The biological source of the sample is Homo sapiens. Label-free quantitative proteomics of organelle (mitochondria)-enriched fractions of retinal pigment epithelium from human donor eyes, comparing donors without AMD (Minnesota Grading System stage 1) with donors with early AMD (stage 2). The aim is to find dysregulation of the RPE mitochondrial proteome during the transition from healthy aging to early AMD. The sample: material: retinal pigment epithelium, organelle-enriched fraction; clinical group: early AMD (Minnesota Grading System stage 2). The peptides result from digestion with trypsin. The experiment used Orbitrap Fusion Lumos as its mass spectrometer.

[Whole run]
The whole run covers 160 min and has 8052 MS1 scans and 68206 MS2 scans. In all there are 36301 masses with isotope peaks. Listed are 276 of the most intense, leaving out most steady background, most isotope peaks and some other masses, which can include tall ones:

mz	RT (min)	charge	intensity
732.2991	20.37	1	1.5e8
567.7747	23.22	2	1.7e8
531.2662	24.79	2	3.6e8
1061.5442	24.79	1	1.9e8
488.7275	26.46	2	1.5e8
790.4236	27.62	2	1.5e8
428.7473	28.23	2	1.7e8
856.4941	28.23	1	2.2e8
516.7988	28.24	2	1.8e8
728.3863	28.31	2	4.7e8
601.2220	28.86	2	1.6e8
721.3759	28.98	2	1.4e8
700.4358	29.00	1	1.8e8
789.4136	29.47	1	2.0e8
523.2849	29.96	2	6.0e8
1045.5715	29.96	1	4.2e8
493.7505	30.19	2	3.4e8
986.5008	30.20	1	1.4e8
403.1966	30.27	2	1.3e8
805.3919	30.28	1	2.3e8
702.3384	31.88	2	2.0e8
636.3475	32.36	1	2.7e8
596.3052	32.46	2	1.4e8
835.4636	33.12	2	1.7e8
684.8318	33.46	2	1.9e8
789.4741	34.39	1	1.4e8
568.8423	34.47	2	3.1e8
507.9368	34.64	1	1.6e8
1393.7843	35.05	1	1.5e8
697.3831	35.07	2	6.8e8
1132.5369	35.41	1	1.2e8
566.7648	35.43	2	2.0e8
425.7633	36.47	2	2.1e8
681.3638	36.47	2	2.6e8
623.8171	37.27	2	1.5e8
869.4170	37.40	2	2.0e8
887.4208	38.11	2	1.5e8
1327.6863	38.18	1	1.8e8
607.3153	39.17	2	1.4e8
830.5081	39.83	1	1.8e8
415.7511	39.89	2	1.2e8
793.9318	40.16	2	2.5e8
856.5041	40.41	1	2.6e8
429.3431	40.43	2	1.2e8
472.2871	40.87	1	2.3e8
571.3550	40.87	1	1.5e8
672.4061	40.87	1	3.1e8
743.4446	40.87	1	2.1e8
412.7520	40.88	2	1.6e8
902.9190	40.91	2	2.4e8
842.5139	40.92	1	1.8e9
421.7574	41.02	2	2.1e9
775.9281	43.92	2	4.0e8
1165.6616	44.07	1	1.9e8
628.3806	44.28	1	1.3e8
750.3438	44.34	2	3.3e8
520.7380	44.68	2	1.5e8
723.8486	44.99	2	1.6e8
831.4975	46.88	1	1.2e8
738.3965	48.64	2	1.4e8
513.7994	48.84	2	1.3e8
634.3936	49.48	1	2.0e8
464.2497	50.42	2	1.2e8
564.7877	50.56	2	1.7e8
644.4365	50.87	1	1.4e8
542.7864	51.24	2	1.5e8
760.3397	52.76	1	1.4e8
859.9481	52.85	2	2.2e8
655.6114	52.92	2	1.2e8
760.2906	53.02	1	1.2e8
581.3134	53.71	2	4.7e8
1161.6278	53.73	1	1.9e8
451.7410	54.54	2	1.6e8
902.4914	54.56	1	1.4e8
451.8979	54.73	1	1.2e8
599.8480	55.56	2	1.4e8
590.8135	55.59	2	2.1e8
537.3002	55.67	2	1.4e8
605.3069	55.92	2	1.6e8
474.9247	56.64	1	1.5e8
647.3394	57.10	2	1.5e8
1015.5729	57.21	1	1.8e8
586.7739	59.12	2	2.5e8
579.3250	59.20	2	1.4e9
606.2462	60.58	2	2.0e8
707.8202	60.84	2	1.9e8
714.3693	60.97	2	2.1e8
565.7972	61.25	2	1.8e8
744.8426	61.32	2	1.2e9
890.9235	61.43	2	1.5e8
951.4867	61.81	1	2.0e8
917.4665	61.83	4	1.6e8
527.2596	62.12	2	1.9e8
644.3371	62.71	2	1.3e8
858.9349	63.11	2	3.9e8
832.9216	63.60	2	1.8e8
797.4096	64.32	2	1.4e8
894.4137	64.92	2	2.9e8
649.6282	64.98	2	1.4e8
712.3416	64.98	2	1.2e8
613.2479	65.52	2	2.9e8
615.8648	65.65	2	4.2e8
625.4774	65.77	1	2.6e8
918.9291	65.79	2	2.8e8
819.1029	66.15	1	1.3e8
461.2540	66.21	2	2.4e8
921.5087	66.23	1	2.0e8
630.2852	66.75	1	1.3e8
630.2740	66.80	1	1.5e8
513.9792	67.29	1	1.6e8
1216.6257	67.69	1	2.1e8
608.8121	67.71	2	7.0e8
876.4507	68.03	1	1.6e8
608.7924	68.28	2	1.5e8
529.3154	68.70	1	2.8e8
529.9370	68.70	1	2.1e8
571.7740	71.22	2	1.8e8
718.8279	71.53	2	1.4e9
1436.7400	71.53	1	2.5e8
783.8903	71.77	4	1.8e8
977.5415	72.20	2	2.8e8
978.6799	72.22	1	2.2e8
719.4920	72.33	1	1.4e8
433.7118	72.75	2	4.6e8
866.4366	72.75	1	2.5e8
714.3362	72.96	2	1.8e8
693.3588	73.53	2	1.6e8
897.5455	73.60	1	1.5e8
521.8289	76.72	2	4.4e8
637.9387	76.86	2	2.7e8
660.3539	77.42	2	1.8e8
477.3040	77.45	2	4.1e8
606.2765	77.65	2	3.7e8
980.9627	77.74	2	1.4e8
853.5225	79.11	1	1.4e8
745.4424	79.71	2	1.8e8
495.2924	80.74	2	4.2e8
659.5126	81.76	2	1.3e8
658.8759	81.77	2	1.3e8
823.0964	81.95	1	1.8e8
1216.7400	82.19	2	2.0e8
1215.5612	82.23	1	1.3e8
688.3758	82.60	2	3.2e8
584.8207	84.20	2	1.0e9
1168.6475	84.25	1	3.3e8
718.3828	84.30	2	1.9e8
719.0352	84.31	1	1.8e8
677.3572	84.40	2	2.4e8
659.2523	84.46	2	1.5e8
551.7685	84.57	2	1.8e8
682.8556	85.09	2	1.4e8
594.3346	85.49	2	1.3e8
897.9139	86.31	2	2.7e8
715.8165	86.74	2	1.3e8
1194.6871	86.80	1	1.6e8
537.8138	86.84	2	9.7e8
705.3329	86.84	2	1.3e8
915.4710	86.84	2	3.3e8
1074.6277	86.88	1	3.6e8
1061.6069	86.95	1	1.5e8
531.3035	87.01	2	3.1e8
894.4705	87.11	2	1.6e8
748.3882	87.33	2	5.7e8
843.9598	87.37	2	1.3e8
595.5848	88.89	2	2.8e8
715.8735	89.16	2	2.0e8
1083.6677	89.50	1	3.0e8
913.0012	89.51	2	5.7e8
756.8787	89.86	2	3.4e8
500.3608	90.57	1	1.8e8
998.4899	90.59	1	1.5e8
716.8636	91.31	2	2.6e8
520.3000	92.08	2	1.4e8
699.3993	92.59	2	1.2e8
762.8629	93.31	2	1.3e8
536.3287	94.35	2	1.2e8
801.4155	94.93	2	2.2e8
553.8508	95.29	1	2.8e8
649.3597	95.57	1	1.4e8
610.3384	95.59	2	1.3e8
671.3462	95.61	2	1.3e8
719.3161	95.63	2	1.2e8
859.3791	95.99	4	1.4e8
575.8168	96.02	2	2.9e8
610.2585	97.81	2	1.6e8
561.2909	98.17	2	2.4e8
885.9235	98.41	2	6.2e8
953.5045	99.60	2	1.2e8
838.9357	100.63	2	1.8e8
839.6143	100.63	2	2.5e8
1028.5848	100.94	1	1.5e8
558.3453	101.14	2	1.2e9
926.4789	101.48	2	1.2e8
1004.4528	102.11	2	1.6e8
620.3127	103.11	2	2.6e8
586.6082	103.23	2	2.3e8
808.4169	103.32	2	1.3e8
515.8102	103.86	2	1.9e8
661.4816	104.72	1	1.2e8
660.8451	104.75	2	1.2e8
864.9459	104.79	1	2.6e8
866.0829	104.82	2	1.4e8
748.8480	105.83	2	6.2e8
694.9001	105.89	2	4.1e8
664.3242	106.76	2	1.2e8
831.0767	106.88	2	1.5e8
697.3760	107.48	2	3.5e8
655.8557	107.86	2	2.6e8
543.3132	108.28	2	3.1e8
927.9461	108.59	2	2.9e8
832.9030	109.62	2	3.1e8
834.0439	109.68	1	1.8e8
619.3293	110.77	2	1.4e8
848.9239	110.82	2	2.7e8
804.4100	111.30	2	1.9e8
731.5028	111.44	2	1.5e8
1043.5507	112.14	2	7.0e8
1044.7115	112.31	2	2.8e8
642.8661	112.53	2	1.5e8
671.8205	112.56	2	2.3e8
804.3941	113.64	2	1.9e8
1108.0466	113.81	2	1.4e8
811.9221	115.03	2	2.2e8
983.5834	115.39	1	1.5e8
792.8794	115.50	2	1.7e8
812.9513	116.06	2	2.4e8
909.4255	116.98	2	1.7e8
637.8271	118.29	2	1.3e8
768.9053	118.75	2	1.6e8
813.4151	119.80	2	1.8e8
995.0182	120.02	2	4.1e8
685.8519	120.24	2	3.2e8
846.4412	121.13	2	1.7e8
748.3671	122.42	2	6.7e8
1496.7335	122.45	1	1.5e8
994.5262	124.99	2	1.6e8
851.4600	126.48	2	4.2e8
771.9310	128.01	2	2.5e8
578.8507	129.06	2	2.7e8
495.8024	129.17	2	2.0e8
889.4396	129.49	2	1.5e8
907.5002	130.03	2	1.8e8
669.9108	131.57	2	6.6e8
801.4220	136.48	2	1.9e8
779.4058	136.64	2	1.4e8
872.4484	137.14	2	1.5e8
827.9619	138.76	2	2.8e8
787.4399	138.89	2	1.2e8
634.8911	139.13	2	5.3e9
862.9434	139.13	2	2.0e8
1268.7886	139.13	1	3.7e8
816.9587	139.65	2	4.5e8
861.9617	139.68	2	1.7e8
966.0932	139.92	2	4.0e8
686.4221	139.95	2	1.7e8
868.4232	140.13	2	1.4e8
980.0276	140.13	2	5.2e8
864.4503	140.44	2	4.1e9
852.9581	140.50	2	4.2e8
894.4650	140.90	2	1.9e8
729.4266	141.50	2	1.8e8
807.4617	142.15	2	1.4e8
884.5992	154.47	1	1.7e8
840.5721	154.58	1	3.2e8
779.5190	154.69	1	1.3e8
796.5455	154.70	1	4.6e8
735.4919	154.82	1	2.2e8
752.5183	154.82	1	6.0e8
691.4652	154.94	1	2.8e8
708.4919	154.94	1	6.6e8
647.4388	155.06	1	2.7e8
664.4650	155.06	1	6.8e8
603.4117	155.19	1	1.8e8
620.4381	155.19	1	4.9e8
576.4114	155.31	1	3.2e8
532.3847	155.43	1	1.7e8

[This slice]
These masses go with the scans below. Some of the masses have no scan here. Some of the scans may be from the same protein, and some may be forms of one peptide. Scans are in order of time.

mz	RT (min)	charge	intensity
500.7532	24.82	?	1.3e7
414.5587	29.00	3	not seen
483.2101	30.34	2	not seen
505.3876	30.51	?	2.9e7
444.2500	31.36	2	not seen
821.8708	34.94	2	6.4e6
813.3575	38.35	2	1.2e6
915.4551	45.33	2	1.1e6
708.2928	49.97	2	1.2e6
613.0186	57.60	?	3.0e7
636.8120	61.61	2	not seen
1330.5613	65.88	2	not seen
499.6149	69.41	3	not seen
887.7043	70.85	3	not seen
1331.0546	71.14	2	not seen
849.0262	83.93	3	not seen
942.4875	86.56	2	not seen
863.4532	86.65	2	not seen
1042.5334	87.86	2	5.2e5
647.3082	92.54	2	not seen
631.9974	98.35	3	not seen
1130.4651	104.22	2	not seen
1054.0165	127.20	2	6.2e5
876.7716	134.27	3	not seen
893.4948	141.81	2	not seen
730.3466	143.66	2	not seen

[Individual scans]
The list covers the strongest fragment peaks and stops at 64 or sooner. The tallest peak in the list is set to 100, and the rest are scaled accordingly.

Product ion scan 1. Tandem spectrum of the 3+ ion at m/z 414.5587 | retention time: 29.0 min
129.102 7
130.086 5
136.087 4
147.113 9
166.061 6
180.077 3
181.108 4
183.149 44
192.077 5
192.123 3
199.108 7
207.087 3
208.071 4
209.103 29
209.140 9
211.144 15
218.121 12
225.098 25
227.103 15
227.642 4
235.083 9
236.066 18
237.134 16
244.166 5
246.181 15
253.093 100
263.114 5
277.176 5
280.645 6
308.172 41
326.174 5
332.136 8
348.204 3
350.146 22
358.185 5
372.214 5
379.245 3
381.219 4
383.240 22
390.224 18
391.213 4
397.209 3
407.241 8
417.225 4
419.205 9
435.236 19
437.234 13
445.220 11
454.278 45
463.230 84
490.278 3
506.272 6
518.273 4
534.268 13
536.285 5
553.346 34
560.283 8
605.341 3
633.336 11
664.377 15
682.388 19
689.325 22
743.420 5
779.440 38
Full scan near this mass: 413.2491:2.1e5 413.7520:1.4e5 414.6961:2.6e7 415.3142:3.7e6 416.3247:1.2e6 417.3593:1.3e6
ID: DHPLPEVAHVK
Confidence in the match: 99%
Identified fragments:
mz,ion
147.113,y1
246.181,y2
383.240,y3
192.123,y3^2
454.278,y4
227.642,y4^2
553.346,y5
277.176,y5^2
682.388,y6
779.440,y7
390.224,y7^2
253.093,b2
350.146,b3
463.230,b4
560.283,b5
280.645,b5^2
689.325,b6
129.102,y1-H2O
130.086,y1-NH3
664.377,y6-H2O
381.219,y7-H2O^2
235.083,b2-H2O
332.136,b3-H2O
445.220,b4-H2O
225.098,a2
435.236,a4
181.108,internal AH-CO
183.149,internal PL-CO
199.108,internal PE-CO
209.103,internal AH
209.140,internal HV-CO
211.144,internal PL
227.103,internal PE
237.134,internal HV
308.172,internal VAH
348.204,internal HPL
397.209,internal PEVA
407.241,internal VAHV
534.268,internal PEVAH
633.336,internal PEVAHV

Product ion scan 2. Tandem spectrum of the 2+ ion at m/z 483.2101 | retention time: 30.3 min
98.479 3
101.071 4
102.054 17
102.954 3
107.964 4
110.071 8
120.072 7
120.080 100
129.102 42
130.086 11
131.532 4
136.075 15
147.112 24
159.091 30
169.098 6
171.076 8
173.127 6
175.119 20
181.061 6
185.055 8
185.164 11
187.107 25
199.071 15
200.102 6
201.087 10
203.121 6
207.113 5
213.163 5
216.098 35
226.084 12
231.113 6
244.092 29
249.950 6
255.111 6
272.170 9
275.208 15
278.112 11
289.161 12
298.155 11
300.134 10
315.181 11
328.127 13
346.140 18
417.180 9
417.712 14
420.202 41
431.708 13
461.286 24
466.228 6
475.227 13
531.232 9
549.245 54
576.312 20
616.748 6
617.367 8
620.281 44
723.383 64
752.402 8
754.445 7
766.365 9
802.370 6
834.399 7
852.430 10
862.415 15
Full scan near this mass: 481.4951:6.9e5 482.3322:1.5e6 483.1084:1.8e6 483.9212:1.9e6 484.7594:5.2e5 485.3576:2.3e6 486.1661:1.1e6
ID: [-18.0106]-ESFAEMNR
Confidence in the match: 70%
Identified fragments:
mz,ion
175.119,y1
289.161,y2
420.202,y3
549.245,y4
620.281,y5
199.071,b2
346.140,b3
417.180,b4
531.232,y4-H2O
181.061,b2-H2O
328.127,b3-H2O
171.076,a2
102.054,imm E
120.080,imm F

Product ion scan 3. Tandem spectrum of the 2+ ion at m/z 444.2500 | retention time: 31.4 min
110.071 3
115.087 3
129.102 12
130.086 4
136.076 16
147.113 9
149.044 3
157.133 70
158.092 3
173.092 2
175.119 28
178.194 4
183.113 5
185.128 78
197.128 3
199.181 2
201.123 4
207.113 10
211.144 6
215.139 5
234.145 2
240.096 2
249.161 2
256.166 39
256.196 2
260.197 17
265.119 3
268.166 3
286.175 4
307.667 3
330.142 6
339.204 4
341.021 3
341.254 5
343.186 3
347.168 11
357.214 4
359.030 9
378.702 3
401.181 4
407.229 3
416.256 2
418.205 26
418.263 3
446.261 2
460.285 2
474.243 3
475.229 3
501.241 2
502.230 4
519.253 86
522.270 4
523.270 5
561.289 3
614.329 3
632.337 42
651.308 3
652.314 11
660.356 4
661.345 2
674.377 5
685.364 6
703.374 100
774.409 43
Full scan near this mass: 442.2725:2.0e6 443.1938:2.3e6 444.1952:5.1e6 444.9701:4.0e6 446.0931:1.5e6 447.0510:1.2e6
ID: LAALTAGDR
Confidence in the match: 99%
Identified fragments:
mz,ion
175.119,y1
347.168,y3
418.205,y4
519.253,y5
632.337,y6
703.374,y7
774.409,y8
185.128,b2
256.166,b3
158.092,y1-NH3
330.142,y3-NH3
401.181,y4-NH3
501.241,y5-H2O
502.230,y5-NH3
614.329,y6-H2O
307.667,y6-H2O^2
685.364,y7-H2O
343.186,y7-H2O^2
378.702,y8-H2O^2
157.133,a2
173.092,internal TA
197.128,internal LT-H2O
215.139,internal LT
268.166,internal ALT-H2O
286.175,internal ALT
357.214,internal AALT

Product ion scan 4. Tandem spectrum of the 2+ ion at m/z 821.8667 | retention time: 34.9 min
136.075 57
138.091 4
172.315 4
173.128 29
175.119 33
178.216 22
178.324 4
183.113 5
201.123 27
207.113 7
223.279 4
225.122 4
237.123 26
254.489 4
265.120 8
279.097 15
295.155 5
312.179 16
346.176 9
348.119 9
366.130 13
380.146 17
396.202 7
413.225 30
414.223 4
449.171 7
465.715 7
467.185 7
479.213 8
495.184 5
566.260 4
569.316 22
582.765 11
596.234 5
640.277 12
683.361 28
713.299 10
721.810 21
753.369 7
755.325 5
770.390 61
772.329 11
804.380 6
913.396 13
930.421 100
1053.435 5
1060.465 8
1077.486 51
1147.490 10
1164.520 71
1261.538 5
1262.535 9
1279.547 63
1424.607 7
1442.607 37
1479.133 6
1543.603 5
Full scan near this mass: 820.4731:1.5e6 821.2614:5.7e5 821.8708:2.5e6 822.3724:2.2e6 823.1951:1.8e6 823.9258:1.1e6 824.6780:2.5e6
ID: VTYDSFC[+57.0215]SNGVTHR
Confidence in the match: 99%
Identified fragments:
mz,ion
175.119,y1
312.179,y2
413.225,y3
569.316,y5
683.361,y6
770.390,y7
930.421,y8
465.715,y8^2
1077.486,y9
1164.520,y10
582.765,y10^2
1279.547,y11
640.277,y11^2
1442.607,y12
721.810,y12^2
772.329,y13^2
201.123,b2
479.213,b4
295.155,y2-NH3
396.202,y3-NH3
753.369,y7-NH3
913.396,y8-NH3
1060.465,y9-NH3
1147.490,y10-NH3
1261.538,y11-H2O
1424.607,y12-H2O
713.299,y12-NH3^2
183.113,b2-H2O
346.176,b3-H2O
173.128,a2
237.123,internal TY-CO
265.120,internal TY
279.097,internal YD
348.119,internal YDS-H2O
366.130,internal YDS
380.146,internal TYD
136.075,imm Y

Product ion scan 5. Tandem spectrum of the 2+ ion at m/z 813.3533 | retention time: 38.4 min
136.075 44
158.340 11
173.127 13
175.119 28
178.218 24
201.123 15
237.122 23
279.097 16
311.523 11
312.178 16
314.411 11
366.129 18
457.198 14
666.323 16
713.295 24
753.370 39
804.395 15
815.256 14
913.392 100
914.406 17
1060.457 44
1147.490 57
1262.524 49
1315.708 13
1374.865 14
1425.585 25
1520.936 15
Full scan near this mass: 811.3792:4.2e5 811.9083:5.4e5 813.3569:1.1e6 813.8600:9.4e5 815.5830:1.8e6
Against scan 4, this peptide measures about 17.03 Da lighter. Recurring here: that scan's b2, y1 and y2. Moved by the same mass, divided by the ion's charge: scan 4's y6 to 666.323, y7 to 753.370, y8 to 913.392, y8^2 to 457.198, y9 to 1060.457.
ID: VTYDSFC[+57.0215]SN[-17.0265]GVTHR
Confidence in the match: 70%
Identified fragments:
mz,ion
175.119,y1
312.178,y2
666.323,y6
753.370,y7
913.392,y8
457.198,y8^2
1060.457,y9
1147.490,y10
1262.524,y11
1425.585,y12
713.295,y12^2
201.123,b2
173.127,a2
279.097,internal YD
366.129,internal YDS
136.075,imm Y

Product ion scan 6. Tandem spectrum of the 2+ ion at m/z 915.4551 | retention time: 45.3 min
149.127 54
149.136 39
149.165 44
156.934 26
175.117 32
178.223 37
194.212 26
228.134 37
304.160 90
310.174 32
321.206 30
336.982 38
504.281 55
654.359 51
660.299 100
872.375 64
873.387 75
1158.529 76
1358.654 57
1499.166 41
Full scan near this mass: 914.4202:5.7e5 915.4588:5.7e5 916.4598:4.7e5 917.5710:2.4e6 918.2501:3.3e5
ID: AGVMLTVGTKPDGSPDER
Confidence in the match: 90%
Identified fragments:
mz,ion
175.117,y1
304.160,y2
660.299,y6
872.375,y8
1158.529,y11
1358.654,y13
228.134,b3
654.359,b7-H2O

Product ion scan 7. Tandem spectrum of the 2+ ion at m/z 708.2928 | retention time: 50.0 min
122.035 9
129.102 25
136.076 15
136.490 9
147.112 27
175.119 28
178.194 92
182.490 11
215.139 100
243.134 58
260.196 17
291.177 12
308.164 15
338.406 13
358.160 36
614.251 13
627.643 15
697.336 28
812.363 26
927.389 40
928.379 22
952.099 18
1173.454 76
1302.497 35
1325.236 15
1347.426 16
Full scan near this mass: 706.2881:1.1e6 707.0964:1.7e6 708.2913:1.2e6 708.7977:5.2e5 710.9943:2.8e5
ID: IEDMDDNC[+57.0215]YLK
Confidence in the match: 99%
Identified fragments:
mz,ion
147.112,y1
260.196,y2
697.336,y5
812.363,y6
927.389,y7
1173.454,y9
1302.497,y10
243.134,b2
358.160,b3
129.102,y1-H2O
215.139,a2
136.076,imm Y

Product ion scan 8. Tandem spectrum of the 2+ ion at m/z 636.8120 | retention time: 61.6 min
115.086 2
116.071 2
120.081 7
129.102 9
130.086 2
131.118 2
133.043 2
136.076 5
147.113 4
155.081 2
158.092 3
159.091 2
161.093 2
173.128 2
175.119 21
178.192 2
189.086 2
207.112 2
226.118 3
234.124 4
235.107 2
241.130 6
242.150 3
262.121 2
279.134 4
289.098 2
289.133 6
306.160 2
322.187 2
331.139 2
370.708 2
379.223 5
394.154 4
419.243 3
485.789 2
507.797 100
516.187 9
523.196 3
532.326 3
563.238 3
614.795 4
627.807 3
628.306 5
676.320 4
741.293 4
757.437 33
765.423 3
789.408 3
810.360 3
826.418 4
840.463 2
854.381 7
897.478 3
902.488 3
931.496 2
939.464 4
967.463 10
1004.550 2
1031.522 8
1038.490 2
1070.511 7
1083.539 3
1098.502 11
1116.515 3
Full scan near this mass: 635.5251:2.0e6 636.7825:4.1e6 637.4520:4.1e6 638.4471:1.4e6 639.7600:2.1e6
ID: C[+39.9949]DTRPQLLMR
Confidence in the match: 75%
Identified fragments:
mz,ion
175.119,y1
306.160,y2
419.243,y3
532.326,y4
757.437,y6
379.223,y6^2
507.797,y8^2
516.187,b4
741.293,b6
854.381,b7
967.463,b8
1098.502,b9
158.092,y1-NH3
289.133,y2-NH3
322.187,y5-NH3^2
370.708,y6-NH3^2
939.464,a8
1070.511,a9
627.807,prec-H2O^2
226.118,internal PQ
242.150,internal QL
628.306,prec-H2O^2 isotope

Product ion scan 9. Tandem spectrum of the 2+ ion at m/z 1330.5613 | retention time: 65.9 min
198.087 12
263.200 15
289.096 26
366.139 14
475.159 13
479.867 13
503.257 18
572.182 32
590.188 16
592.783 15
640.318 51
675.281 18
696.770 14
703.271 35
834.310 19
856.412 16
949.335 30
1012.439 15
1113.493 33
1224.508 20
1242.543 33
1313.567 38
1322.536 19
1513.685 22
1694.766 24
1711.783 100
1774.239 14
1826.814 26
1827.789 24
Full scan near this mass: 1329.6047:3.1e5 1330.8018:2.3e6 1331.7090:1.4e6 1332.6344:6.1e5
ID: GC[+57.0215]AADDIMDPTSLAETQEDHNGGQK
Confidence in the match: 99%
Identified fragments:
mz,ion
503.257,y5
640.318,y6
1012.439,y9
1113.493,y10
1242.543,y11
1313.567,y12
1513.685,y14
1711.783,y16
1826.814,y17
289.096,b3
475.159,b5
590.188,b6
703.271,b7
834.310,b8
949.335,b9
1224.508,y11-H2O
1694.766,y16-NH3
572.182,b6-H2O
675.281,a7

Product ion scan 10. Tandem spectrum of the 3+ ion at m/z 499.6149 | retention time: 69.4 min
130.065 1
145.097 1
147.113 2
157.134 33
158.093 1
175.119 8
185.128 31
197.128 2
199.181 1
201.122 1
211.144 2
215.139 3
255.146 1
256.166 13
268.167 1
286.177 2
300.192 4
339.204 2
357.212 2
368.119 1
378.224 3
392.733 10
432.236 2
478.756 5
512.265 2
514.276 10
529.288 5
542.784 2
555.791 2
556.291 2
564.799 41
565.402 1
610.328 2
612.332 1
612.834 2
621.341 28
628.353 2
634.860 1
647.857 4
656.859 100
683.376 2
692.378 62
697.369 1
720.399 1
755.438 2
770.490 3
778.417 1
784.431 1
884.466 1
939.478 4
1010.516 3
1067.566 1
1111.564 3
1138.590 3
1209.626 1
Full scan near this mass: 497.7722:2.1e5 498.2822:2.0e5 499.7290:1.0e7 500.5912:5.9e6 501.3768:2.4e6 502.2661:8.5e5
Relative to scan 3, this peptide measures about 609.34 Da heavier. The peaks in common include that scan's b2, b3 and y1.
ID: LAALTAGDRVPWAR
Confidence in the match: 99%
Identified fragments:
mz,ion
175.119,y1
432.236,y3
529.288,y4
628.353,y5
392.733,y6^2
478.756,y8^2
514.276,y9^2
564.799,y10^2
621.341,y11^2
656.859,y12^2
692.378,y13^2
185.128,b2
256.166,b3
158.093,y1-NH3
512.265,y4-NH3
939.478,y8-NH3
1010.516,y9-NH3
1111.564,y10-NH3
555.791,y10-H2O^2
556.291,y10-NH3^2
612.332,y11-H2O^2
647.857,y12-H2O^2
683.376,y13-H2O^2
157.134,a2
197.128,internal VP
215.139,internal LT
268.167,internal ALT-H2O
286.177,internal ALT
357.212,internal AALT
612.834,y11-H2O^2 isotope

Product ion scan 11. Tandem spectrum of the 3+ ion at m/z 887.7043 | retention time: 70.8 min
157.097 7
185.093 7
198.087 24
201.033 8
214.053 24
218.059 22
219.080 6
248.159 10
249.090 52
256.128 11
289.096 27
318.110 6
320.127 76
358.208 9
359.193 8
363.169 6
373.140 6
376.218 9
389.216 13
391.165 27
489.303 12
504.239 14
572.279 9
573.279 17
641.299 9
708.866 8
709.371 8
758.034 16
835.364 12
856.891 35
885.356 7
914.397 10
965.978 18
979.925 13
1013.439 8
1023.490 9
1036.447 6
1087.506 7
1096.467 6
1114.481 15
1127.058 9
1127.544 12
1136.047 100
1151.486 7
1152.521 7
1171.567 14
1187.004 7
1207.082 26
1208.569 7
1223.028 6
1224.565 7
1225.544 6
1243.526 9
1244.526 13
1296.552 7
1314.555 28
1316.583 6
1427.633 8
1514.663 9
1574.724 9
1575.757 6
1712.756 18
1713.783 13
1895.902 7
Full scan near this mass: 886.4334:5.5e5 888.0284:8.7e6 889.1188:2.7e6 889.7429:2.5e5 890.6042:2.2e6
Relative to scan 9, the neutral mass is about 0.98 Da heavier. Shared peaks include scan 9's b3. Moved by the same mass: that scan's y5 to 504.239, y6 to 641.299, y9 to 1013.439, y10 to 1114.481, y11 to 1243.526.
ID: GC[+57.0215]AADDIMDPTSLAETQEDHN[+0.9840]GGQK
Confidence in the match: 99%
Identified fragments:
mz,ion
389.216,y4
504.239,y5
641.299,y6
885.356,y8
1013.439,y9
1114.481,y10
1243.526,y11
1314.555,y12
1427.633,y13
1514.663,y14
1712.756,y16
856.891,y16^2
914.397,y17^2
979.925,y18^2
1036.447,y19^2
1151.486,y21^2
1187.004,y22^2
218.059,b2
289.096,b3
1096.467,y10-H2O
1296.552,y12-H2O
1244.526,y11 isotope

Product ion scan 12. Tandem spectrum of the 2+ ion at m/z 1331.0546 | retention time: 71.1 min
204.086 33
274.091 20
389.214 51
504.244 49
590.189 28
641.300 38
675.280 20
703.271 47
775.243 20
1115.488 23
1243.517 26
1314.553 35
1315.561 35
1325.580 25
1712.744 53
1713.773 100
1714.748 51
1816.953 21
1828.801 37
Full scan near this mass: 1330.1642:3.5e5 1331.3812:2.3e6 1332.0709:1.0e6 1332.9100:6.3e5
The same neutral mass as scan 11, in a different charge state and at about the same time. Shared peaks include that scan's y4, y5, y6, y11 and y12.
ID: GC[+57.0215]AADDIMDPTSLAETQEDHN[+0.9840]GGQK
Confidence in the match: 90%
Identified fragments:
mz,ion
389.214,y4
504.244,y5
641.300,y6
1243.517,y11
1314.553,y12
590.189,b6
703.271,b7
675.280,a7
1315.561,y12 isotope

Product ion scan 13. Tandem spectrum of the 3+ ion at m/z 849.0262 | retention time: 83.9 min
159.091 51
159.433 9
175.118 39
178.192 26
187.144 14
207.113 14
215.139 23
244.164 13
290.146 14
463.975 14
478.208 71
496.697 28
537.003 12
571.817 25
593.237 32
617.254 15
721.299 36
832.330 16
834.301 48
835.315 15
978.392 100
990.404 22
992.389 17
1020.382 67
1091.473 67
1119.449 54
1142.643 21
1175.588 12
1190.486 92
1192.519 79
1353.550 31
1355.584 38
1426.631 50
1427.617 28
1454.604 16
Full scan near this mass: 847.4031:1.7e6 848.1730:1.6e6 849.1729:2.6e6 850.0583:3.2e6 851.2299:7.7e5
ID: ERDSEGC[+57.0215]WVAYTLEQQDGMDR
Confidence in the match: 98%
Identified fragments:
mz,ion
175.118,y1
290.146,y2
478.208,y4
593.237,y5
721.299,y6
978.392,y8
1091.473,y9
1192.519,y10
1355.584,y11
1426.631,y12
617.254,b5
834.301,b7
1020.382,b8
1119.449,b9
1190.486,b10
1353.550,b11
1454.604,b12
832.330,y7-NH3
992.389,a8
187.144,internal TL-CO
215.139,internal TL
159.091,imm W

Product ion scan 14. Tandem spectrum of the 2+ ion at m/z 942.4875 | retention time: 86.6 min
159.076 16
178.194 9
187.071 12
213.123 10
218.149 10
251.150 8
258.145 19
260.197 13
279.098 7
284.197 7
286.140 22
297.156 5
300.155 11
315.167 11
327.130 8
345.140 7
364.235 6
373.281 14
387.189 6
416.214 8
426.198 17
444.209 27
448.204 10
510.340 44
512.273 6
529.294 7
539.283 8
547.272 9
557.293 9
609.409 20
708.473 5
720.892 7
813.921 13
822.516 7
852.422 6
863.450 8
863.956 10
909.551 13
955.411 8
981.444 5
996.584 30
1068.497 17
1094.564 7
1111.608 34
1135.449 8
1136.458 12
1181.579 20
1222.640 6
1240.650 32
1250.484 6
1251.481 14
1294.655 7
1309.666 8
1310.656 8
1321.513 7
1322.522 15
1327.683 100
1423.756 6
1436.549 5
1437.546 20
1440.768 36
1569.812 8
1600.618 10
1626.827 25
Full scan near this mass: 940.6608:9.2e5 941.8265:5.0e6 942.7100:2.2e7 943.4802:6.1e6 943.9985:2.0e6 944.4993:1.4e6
ID: SAVGELSEDSSNVVHLIK
Confidence in the match: 99%
Identified fragments:
mz,ion
260.197,y2
373.281,y3
510.340,y4
609.409,y5
708.473,y6
822.516,y7
909.551,y8
996.584,y9
1111.608,y10
1240.650,y11
1327.683,y12
1440.768,y13
720.892,y13^2
1569.812,y14
1626.827,y15
813.921,y15^2
863.450,y16^2
159.076,b2
258.145,b3
315.167,b4
444.209,b5
557.293,b6
1222.640,y11-H2O
1309.666,y12-H2O
1310.656,y12-NH3
297.156,b4-H2O
426.198,b5-H2O
539.283,b6-H2O
416.214,a5
529.294,a6
187.071,internal GE
251.150,internal HL
286.140,internal VGE
300.155,internal GEL
364.235,internal HLI
387.189,internal GELS
863.956,y16^2 isotope

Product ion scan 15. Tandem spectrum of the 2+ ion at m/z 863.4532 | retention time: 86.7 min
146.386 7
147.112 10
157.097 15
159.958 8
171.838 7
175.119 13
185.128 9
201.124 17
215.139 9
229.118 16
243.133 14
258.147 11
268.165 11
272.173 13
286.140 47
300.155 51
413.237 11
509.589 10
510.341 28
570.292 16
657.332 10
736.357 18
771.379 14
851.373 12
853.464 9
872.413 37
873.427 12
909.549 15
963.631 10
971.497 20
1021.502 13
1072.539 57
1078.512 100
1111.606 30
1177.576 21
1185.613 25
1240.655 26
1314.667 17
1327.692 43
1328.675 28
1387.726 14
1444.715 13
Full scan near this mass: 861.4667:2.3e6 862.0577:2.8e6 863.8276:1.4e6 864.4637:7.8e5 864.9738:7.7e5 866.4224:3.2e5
Relative to scan 14, this peptide measures about 158.07 Da lighter. Recurring here: that scan's y4, y8, y10, y11 and y12. Shifted by that mass: that scan's b4 to 157.097 (b2 here), b5 to 286.140 (b3 here).
ID: VGELSEDSSNVVHLIK
Confidence in the match: 99%
Identified fragments:
mz,ion
147.112,y1
510.341,y4
909.549,y8
1111.606,y10
1240.655,y11
1327.692,y12
157.097,b2
286.140,b3
258.147,a3
300.155,internal GEL

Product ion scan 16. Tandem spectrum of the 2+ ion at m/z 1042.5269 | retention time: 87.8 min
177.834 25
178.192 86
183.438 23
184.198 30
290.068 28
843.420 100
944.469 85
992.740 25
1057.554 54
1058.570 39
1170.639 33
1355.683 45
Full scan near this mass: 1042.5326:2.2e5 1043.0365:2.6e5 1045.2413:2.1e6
ID: ELQTEQGQLLTPEEVVDR
Confidence in the match: 60%
Identified fragments:
mz,ion
843.420,y7
944.469,y8
1057.554,y9
1170.639,y10

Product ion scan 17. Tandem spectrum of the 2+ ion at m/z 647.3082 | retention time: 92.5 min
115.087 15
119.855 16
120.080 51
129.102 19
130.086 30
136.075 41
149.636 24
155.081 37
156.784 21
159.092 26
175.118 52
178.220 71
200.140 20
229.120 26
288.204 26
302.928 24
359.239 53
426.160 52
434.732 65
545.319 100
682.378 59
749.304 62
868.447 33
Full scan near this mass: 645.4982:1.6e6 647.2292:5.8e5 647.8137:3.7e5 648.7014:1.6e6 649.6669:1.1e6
ID: [-17.0265]-QAAGDWHWALR
Confidence in the match: 99%
Identified fragments:
mz,ion
175.118,y1
288.204,y2
359.239,y3
545.319,y4
682.378,y5
868.447,y6
434.732,y6^2
426.160,b5
749.304,b7
155.081,a2
159.092,imm W

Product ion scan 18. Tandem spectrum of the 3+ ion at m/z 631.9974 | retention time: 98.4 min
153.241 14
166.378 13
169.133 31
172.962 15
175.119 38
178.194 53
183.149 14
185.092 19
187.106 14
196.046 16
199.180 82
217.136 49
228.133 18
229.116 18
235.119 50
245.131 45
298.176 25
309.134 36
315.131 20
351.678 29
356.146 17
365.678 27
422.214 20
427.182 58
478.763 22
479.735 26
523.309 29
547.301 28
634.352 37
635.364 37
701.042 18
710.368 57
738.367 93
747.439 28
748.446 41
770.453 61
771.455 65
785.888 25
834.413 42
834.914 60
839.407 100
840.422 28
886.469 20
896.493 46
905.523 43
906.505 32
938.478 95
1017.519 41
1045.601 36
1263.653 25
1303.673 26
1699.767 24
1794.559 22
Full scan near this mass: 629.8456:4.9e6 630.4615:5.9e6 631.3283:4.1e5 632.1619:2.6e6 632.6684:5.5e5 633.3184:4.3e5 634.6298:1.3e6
ID: LLPHMHNIVEYMLQR
Confidence in the match: 99%
Identified fragments:
mz,ion
175.119,y1
547.301,y4
710.368,y5
839.407,y6
938.478,y7
785.888,y12^2
834.413,y13^2
422.214,b7^2
478.763,b8^2
199.180,a2
834.914,y13^2 isotope

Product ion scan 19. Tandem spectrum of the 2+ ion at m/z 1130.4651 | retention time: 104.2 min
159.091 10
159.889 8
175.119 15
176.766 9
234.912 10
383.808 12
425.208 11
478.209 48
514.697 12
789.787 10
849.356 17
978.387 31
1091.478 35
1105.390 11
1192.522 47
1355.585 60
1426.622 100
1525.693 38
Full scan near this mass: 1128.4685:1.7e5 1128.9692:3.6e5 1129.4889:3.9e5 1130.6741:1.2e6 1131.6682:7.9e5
Compared with scan 13, this peptide measures about 285.14 Da lighter. The peaks in common include that scan's y1, y4, y8, y9, y10, y11 and y12.
ID: DSEGC[+57.0215]WVAYTLEQQDGMDR
Confidence in the match: 99%
Identified fragments:
mz,ion
175.119,y1
478.209,y4
849.356,y7
978.387,y8
1091.478,y9
1192.522,y10
1355.585,y11
1426.622,y12
1525.693,y13
159.091,imm W

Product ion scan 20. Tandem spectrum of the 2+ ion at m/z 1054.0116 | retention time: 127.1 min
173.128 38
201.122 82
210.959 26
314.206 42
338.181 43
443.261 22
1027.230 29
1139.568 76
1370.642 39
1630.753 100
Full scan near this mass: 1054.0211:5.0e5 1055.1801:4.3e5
ID: TVLYPYC[+57.0215]APYALELDYR
Confidence in the match: 90%
Identified fragments:
mz,ion
338.181,y2
1139.568,y9
1370.642,y11
1630.753,y13
201.122,b2
314.206,b3
173.128,a2

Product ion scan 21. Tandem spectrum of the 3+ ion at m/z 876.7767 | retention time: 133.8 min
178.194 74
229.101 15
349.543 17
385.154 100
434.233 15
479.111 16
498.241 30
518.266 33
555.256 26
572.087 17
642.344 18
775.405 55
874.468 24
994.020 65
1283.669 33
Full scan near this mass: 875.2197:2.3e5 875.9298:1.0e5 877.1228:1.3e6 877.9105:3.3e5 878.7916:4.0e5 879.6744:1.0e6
ID: C[+57.0215]LQ[-17.0265]LGSPGPGPVAAGPGPASVSGLAAGSGR
Confidence in the match: 40%
Identified fragments:
mz,ion
518.266,y6
775.405,y9
874.468,y10
1283.669,y15
642.344,y15^2
994.020,y24^2
385.154,b3
498.241,b4
555.256,b5

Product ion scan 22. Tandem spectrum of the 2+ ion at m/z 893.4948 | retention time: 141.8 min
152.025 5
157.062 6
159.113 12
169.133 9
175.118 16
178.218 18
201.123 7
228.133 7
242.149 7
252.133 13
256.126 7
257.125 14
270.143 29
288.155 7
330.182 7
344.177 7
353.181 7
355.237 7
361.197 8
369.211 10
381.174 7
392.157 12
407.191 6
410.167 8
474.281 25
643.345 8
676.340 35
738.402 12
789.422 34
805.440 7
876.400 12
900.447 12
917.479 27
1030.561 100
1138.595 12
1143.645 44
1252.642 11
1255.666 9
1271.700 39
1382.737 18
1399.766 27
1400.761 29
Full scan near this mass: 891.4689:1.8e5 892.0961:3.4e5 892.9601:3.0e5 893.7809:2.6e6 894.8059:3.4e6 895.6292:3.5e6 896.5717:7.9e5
ID: LSSVQQILQLSDLWR
Confidence in the match: 99%
Identified fragments:
mz,ion
175.118,y1
361.197,y2
474.281,y3
676.340,y5
789.422,y6
917.479,y7
1030.561,y8
1143.645,y9
1271.700,y10
1399.766,y11
201.123,b2
288.155,b3
643.345,b6
900.447,y7-NH3
1382.737,y11-NH3
270.143,b3-H2O
369.211,b4-H2O
738.402,b7-H2O
228.133,internal VQ
242.149,internal QI
257.125,internal QQ
1400.761,y11 isotope

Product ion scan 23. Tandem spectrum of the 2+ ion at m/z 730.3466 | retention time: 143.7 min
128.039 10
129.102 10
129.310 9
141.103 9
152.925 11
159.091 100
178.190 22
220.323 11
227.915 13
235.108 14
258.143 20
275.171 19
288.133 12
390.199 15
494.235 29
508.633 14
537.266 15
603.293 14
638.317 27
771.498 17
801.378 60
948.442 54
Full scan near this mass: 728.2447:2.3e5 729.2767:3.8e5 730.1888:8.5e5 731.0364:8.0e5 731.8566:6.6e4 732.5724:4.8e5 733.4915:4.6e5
ID: [-17.0265]-QLTWFYTFDQK
Confidence in the match: 99%
Identified fragments:
mz,ion
275.171,y2
390.199,y3
537.266,y4
638.317,y5
801.378,y6
948.442,y7
129.102,y1-H2O
258.143,y2-NH3
494.235,b4-H2O
288.133,internal TW
159.091,imm W

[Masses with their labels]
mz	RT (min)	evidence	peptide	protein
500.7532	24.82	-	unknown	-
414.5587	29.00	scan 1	DHPLPEVAHVK	COX4I1
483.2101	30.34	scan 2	[-18.0106]-ESFAEMNR (uncertain)	COX4I1, if the peptide is right
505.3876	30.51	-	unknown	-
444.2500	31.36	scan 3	LAALTAGDR	CPT1A
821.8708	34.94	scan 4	VTYDSFC[+57.0215]SNGVTHR	ITGB2
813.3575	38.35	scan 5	VTYDSFC[+57.0215]SN[-17.0265]GVTHR (uncertain)	ITGB2, if the peptide is right
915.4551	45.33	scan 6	AGVMLTVGTKPDGSPDER	TRPV2
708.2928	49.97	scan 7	IEDMDDNC[+57.0215]YLK	CD48
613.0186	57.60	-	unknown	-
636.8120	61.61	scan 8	C[+39.9949]DTRPQLLMR (uncertain)	ITGB2, if the peptide is right
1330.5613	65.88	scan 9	GC[+57.0215]AADDIMDPTSLAETQEDHNGGQK	ITGB2
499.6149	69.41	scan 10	LAALTAGDRVPWAR	CPT1A
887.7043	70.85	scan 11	GC[+57.0215]AADDIMDPTSLAETQEDHN[+0.9840]GGQK	ITGB2
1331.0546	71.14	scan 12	GC[+57.0215]AADDIMDPTSLAETQEDHN[+0.9840]GGQK	ITGB2
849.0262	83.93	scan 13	ERDSEGC[+57.0215]WVAYTLEQQDGMDR	ITGB2
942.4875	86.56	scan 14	SAVGELSEDSSNVVHLIK	ITGB2
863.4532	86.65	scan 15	VGELSEDSSNVVHLIK	ITGB2
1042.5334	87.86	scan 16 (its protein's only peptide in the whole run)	ELQTEQGQLLTPEEVVDR (uncertain)	GUCA1B, if the peptide is right (rests on one peptide)
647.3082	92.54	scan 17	[-17.0265]-QAAGDWHWALR	SPNS2
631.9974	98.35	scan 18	LLPHMHNIVEYMLQR	TNPO1
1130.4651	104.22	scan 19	DSEGC[+57.0215]WVAYTLEQQDGMDR	ITGB2
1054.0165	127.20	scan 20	TVLYPYC[+57.0215]APYALELDYR	PDE12
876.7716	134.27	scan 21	C[+57.0215]LQ[-17.0265]LGSPGPGPVAAGPGPASVSGLAAGSGR (only a guess)	KIAA2013, if the peptide is right
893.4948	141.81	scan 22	LSSVQQILQLSDLWR	KIAA2013
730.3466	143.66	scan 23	[-17.0265]-QLTWFYTFDQK	CD48

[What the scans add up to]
- Scans 3 and 10: 2 peptides of Carnitine O-palmitoyltransferase 1, liver isoform (CPT1A, P50416). These scans cover residues 380-393 of its 773 residues.
- Scans 4, 9, 11, 12, 13, 14, 15 and 19: 6 peptides of Integrin beta-2 (ITGB2, P05107). These scans cover residues 72-96, 340-357, 380-393 and 664-684 of its 769 residues. Scans 5 and 8 may belong here too.
- Scans 7 and 23: 2 peptides of CD48 antigen (CD48, P09326). These scans cover residues 55-65 and 141-151 of its 243 residues.